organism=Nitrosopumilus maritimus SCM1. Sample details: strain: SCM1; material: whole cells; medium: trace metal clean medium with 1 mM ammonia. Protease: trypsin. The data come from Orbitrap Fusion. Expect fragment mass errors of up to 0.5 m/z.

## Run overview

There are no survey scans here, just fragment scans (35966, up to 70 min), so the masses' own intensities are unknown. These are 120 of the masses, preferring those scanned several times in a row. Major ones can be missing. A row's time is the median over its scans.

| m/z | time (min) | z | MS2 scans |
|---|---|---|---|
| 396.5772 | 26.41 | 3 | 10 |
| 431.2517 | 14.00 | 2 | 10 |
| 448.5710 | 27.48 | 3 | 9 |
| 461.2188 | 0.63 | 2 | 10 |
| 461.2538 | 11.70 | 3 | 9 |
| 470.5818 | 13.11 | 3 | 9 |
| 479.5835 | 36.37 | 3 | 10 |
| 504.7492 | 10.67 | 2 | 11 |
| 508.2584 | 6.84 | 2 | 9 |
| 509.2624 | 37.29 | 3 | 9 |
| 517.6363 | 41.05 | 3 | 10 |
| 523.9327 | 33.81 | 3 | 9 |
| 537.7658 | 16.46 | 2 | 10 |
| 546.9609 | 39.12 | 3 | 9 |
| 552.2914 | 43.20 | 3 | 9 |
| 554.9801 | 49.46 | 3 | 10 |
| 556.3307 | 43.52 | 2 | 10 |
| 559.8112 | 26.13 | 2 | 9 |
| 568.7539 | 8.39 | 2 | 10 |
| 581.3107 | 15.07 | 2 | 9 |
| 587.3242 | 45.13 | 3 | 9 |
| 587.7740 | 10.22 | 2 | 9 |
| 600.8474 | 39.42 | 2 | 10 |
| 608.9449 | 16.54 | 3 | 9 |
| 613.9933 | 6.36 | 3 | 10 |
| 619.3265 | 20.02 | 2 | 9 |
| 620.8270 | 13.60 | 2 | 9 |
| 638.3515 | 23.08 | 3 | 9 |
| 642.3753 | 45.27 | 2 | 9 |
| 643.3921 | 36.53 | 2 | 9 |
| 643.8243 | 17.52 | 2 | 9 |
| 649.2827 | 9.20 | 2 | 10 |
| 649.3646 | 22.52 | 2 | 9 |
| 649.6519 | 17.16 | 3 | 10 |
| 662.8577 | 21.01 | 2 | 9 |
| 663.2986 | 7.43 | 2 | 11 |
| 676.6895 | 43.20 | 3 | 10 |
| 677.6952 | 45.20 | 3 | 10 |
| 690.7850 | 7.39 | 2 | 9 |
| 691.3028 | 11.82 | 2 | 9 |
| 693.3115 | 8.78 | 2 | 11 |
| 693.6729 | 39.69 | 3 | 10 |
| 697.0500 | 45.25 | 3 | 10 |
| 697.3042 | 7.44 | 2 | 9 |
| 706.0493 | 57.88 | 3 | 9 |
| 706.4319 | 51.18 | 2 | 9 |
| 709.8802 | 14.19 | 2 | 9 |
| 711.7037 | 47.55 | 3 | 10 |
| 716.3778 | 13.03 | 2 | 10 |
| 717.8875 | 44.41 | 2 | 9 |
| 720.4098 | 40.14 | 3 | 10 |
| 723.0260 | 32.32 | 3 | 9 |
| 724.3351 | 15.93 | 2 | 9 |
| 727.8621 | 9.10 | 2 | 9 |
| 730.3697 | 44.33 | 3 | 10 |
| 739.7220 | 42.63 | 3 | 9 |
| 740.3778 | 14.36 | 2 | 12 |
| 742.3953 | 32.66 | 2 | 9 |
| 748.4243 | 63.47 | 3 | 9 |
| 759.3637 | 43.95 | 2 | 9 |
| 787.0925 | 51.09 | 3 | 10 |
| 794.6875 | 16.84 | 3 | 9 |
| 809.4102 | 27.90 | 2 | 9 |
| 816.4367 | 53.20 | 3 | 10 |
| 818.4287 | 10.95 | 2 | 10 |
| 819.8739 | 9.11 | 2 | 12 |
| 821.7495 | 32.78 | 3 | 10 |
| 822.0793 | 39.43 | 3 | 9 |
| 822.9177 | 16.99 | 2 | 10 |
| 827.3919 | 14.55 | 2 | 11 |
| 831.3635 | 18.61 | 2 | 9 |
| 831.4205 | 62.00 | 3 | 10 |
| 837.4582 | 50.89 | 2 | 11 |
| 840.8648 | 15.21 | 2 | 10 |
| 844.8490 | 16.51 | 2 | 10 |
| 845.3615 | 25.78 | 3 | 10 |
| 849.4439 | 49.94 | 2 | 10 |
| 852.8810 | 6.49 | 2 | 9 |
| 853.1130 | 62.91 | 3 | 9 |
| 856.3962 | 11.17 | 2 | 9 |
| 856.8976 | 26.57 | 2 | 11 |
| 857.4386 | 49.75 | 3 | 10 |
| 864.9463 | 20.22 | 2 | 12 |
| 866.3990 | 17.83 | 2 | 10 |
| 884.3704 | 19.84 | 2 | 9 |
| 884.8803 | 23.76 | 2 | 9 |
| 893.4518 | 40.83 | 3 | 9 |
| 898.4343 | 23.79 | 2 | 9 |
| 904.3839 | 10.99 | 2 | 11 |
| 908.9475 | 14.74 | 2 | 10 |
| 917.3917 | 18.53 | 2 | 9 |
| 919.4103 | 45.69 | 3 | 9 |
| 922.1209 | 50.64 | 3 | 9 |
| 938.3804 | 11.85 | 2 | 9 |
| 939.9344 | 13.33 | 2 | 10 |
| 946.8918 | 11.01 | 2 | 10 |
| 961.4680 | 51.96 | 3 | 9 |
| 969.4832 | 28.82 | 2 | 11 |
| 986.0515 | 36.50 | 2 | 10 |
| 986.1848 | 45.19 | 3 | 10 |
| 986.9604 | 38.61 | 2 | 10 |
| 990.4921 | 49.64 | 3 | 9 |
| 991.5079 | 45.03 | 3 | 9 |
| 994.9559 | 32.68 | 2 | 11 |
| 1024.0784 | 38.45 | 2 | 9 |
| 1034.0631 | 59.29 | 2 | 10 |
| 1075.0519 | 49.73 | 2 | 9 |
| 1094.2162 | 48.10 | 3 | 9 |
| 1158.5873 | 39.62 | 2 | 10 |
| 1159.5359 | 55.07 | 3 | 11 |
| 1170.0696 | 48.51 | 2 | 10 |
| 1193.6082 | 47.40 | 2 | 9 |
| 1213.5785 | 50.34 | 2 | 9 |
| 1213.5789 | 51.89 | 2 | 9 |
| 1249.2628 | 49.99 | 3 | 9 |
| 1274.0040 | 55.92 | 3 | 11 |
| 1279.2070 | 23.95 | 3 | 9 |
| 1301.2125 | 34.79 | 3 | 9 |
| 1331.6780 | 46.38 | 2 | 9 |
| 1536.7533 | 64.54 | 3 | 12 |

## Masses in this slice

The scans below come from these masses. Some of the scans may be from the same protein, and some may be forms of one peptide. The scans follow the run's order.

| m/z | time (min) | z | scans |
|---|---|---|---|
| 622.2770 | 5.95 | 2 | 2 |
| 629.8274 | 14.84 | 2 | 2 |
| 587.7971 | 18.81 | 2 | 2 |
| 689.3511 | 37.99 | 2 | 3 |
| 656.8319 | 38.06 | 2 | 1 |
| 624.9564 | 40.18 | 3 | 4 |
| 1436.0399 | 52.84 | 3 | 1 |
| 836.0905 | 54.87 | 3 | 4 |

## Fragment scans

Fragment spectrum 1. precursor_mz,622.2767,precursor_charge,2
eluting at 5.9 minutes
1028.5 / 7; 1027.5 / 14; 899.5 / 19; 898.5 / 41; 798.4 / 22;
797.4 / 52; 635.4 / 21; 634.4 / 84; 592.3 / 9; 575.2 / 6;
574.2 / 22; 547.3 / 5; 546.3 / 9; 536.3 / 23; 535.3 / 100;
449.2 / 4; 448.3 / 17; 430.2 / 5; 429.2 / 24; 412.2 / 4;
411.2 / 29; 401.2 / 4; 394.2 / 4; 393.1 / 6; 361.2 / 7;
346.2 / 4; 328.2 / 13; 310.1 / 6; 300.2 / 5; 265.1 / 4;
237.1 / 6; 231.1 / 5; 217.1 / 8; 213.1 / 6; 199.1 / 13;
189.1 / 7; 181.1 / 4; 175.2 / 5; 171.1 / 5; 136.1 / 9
Best match: ESETYVSSGER - 99%
Source protein: isopentenyl-diphosphate Delta-isomerase (Nmar_0313, A9A425)
Ions assigned:
136.1,imm(Y)
175.2,y_1
189.1,a_2
199.1,b_2-H2O
217.1,b_2
328.2,b_3-H2O
346.2,b_3
361.2,y_3
429.2,b_4-H2O
448.3,y_4
449.2,y_4 iso1
535.3,y_5
536.3,y_5 iso1
592.3,b_5-H2O
634.4,y_6
635.4,y_6 iso1
797.4,y_7
798.4,y_7 iso1
898.5,y_8
899.5,y_8 iso1
1027.5,y_9
1028.5,y_9 iso1

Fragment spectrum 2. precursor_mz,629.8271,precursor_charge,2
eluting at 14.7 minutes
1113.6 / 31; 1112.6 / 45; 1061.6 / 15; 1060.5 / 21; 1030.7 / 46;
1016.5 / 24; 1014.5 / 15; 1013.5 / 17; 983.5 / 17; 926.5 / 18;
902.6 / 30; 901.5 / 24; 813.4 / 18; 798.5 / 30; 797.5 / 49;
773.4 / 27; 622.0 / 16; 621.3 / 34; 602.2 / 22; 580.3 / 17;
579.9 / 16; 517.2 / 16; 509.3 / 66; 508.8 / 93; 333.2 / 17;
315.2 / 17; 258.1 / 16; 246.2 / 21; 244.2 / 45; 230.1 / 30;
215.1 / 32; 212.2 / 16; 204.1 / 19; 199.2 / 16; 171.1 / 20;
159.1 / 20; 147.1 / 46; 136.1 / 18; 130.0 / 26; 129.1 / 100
Best match: RMPEELGIEGK - 90%
Source protein: isopentenyl-diphosphate Delta-isomerase (Nmar_0313, A9A425)
Ions assigned:
129.1,a_1 or y_1-H2O
147.1,y_1
204.1,y_2
315.2,y_3-H2O
333.2,y_3
813.4,b_7
926.5,b_8
1112.6,b_10
1113.6,b_10 iso1

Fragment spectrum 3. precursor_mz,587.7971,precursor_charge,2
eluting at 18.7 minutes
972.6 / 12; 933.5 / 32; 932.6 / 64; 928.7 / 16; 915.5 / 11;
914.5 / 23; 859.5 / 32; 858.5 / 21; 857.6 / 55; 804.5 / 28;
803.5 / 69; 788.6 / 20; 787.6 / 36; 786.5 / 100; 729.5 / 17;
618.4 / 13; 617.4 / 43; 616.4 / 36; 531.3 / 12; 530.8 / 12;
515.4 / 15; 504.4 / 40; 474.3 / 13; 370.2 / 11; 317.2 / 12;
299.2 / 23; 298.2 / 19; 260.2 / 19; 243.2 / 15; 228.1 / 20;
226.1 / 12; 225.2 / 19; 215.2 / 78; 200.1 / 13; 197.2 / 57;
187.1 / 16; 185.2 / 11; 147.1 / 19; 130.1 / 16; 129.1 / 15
Best match: EIEGEIDEIK - 99%
Source protein: isopentenyl-diphosphate Delta-isomerase (Nmar_0313, A9A425)
Ions assigned:
129.1,y_1-H2O
130.1,y_1-NH3
147.1,y_1
215.2,a_2
225.2,b_2-H2O
243.2,b_2
260.2,y_2
504.4,y_4
617.4,y_5
618.4,y_5 iso1
786.5,b_7
787.6,b_7 iso1
803.5,y_7
804.5,y_7 iso1
914.5,y_8-H2O
932.6,y_8
933.5,y_8 iso1

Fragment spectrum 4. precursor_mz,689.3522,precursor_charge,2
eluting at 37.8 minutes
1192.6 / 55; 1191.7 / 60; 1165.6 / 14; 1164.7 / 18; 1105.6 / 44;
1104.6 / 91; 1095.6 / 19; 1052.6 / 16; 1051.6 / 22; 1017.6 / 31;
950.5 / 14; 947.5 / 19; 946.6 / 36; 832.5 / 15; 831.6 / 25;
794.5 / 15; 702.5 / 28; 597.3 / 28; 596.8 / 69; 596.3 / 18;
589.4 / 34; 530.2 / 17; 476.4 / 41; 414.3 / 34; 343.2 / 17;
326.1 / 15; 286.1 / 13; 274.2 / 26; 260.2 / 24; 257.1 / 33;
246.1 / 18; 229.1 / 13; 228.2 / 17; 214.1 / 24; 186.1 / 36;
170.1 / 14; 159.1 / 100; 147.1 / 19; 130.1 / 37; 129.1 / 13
Best match: WSSADELLSEIK - 99%
Source protein: isopentenyl-diphosphate Delta-isomerase (Nmar_0313, A9A425)
Ions assigned:
129.1,y_1-H2O
147.1,y_1
246.1,a_2
260.2,y_2
274.2,b_2
343.2,b_3-H2O
414.3,b_4-H2O
476.4,y_4
530.2,b_5-NH3
589.4,y_5
596.3,y_11(2+)
702.5,y_6
831.6,y_7
832.5,y_7 iso1
946.6,y_8
947.5,y_8 iso1
1017.6,y_9
1104.6,y_10
1105.6,y_10 iso1
1191.7,y_11
1192.6,y_11 iso1

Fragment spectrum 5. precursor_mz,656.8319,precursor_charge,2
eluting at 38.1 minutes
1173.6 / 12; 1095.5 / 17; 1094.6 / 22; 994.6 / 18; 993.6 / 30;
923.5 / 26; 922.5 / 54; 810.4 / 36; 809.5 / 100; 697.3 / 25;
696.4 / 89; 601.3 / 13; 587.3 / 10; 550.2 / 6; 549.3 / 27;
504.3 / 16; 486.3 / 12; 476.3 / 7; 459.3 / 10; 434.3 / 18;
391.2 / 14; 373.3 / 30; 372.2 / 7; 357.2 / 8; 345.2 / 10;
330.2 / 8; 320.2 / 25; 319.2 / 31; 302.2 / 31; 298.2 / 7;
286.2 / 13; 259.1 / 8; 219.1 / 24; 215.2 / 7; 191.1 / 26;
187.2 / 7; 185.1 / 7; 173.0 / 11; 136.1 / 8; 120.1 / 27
Best match: AFTALLFDDSGR - 99%
Source protein: isopentenyl-diphosphate Delta-isomerase (Nmar_0313, A9A425)
Ions assigned:
120.1,imm(F)
191.1,a_2
215.2,y_2-NH3
219.1,b_2
302.2,b_3-H2O
319.2,y_3
320.2,b_3
373.3,b_4-H2O
391.2,b_4
434.3,y_4
476.3,a_5
486.3,b_5-H2O
504.3,b_5
549.3,y_5
550.2,y_5 iso1
696.4,y_6
697.3,y_6 iso1
809.5,y_7
810.4,y_7 iso1
922.5,y_8
923.5,y_8 iso1
993.6,y_9
994.6,b_9
1094.6,y_10
1095.5,y_10 iso1

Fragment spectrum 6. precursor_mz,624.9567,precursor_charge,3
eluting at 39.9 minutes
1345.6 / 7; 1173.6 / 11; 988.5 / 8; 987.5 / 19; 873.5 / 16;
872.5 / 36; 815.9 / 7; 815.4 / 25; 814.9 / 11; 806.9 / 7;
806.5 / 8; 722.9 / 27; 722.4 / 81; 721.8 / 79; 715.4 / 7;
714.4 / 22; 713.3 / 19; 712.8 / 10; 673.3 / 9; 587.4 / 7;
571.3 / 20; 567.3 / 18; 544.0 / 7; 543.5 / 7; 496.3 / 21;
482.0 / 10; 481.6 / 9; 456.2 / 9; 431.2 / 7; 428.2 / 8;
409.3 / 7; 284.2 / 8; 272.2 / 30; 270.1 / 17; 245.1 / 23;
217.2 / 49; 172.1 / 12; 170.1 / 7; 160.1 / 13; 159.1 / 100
Best match: MLWPGDWDGTFASHPR - 99%
Source protein: isopentenyl-diphosphate Delta-isomerase (Nmar_0313, A9A425)
Ions assigned:
159.1,imm(W)
217.2,a_2
245.1,b_2
272.2,y_2
284.2,y_5(2+)
409.3,y_3
431.2,b_3
482.0,y_13(3+)
496.3,y_4
543.5,y_14(3+)
567.3,y_5
571.3,b_10-H2O(2+)
587.4,y_10(2+)
673.3,y_12(2+)
712.8,y_13-H2O(2+)
714.4,y_6
715.4,y_6 iso1
721.8,y_13(2+)
814.9,y_14(2+)
815.4,y_7
872.5,y_8
873.5,y_8 iso1
987.5,y_9
988.5,y_9 iso1
1173.6,y_10
1345.6,y_12

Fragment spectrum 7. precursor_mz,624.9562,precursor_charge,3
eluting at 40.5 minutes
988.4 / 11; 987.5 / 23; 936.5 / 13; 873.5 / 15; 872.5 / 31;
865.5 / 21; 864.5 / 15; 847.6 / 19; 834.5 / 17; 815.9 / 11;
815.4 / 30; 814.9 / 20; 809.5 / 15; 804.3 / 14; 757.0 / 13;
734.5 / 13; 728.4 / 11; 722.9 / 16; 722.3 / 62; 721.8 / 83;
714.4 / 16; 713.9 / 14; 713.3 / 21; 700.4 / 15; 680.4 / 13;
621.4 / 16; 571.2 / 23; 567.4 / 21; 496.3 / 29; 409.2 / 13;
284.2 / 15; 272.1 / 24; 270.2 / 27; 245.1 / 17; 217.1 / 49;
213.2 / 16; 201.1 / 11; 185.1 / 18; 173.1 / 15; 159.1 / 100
Same precursor as scan 6. Shared peaks include that scan's y_4, y_5, y_6, y_7, y_8, y_9, y_13(2+) and y_14(2+).
Best match: MLWPGDWDGTFASHPR - 99%
Source protein: isopentenyl-diphosphate Delta-isomerase (Nmar_0313, A9A425)
Ions assigned:
159.1,imm(W)
217.1,a_2
245.1,b_2
272.1,y_2
409.2,y_3
496.3,y_4
567.4,y_5
571.2,b_10-H2O(2+)
680.4,b_12-H2O(2+)
700.4,b_6
714.4,y_6
721.8,y_13(2+)
814.9,y_14(2+)
815.4,y_7
872.5,y_8
873.5,y_8 iso1
987.5,y_9
988.4,y_9 iso1

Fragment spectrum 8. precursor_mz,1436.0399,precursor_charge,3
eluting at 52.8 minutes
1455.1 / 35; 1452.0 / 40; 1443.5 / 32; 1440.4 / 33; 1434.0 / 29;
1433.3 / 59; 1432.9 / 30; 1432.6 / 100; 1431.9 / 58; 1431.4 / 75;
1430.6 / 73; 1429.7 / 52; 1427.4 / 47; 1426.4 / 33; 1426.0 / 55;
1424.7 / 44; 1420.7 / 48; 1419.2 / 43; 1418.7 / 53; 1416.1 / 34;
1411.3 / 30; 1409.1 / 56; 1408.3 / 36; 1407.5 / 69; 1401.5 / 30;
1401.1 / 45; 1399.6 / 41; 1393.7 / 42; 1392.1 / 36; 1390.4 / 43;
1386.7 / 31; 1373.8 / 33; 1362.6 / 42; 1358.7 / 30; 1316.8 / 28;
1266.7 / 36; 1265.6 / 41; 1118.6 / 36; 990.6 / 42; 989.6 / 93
Best match: IVYETEPVTTPIEIPTQSGLESLDDAEIFEPEFNEPTR - 60%
Source protein: Uncharacterized protein (Nmar_1743, A9A2W2), if the peptide is right
Ions assigned:
989.6,y_8
990.6,y_8 iso1
1118.6,y_9
1265.6,y_10
1266.7,y_10 iso1

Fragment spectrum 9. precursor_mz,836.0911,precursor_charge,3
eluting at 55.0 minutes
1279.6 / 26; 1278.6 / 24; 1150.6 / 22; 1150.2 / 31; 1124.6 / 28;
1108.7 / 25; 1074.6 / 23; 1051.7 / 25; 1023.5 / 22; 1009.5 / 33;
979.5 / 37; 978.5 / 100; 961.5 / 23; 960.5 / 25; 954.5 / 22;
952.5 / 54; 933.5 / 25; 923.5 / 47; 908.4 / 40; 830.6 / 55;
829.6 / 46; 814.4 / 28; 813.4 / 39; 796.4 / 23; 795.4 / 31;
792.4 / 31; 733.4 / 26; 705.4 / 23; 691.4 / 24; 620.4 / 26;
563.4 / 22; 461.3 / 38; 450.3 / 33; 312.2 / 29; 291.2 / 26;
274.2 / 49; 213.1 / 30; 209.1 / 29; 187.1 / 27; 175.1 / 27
Best match: HANILSTWMTNEVHEGLQNAIK - 60%
Source protein: isopentenyl-diphosphate Delta-isomerase (Nmar_0313, A9A425), if the peptide is right
Ions assigned:
209.1,b_2
792.4,y_14(2+)
923.5,b_8
1009.5,y_9
1108.7,y_10

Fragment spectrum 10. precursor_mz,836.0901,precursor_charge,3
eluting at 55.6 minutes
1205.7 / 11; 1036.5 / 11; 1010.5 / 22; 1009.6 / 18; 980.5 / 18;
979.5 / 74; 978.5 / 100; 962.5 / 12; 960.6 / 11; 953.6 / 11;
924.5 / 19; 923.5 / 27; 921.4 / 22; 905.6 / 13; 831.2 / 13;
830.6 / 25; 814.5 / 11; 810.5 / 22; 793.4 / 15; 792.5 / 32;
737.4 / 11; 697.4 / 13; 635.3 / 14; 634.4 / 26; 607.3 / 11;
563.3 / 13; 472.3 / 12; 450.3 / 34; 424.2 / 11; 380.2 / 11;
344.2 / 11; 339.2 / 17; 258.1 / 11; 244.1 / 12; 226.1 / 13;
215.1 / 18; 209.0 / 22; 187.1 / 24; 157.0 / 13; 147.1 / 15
Best match: HANILSTWMTNEVHEGLQNAIK - 90%
Source protein: isopentenyl-diphosphate Delta-isomerase (Nmar_0313, A9A425)
Ions assigned:
147.1,y_1
209.0,b_2
737.4,b_7
792.5,y_14(2+)
905.6,b_8-H2O
923.5,b_8
924.5,b_8 iso1
1009.6,y_9
1036.5,b_9-H2O or y_18(2+)

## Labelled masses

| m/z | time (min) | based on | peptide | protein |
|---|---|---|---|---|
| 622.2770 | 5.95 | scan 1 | ESETYVSSGER | isopentenyl-diphosphate Delta-isomerase (A9A425) |
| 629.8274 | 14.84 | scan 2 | RMPEELGIEGK | isopentenyl-diphosphate Delta-isomerase (A9A425) |
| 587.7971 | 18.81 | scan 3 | EIEGEIDEIK | isopentenyl-diphosphate Delta-isomerase (A9A425) |
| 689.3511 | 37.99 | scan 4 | WSSADELLSEIK | isopentenyl-diphosphate Delta-isomerase (A9A425) |
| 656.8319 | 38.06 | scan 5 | AFTALLFDDSGR | isopentenyl-diphosphate Delta-isomerase (A9A425) |
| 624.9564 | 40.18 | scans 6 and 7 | MLWPGDWDGTFASHPR | isopentenyl-diphosphate Delta-isomerase (A9A425) |
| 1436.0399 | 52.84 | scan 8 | IVYETEPVTTPIEIPTQSGLESLDDAEIFEPEFNEPTR (uncertain) | Uncharacterized protein (A9A2W2), if the peptide is right |
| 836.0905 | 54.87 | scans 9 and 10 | HANILSTWMTNEVHEGLQNAIK | isopentenyl-diphosphate Delta-isomerase (A9A425) |

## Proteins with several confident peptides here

- Scans 1, 2, 3, 4, 5, 6, 7 and 10: 7 peptides of isopentenyl-diphosphate Delta-isomerase (Nmar_0313, A9A425). These scans cover residues 34-45, 56-93, 131-152 and 180-201 of its 216 residues. Scan 9 may belong here too.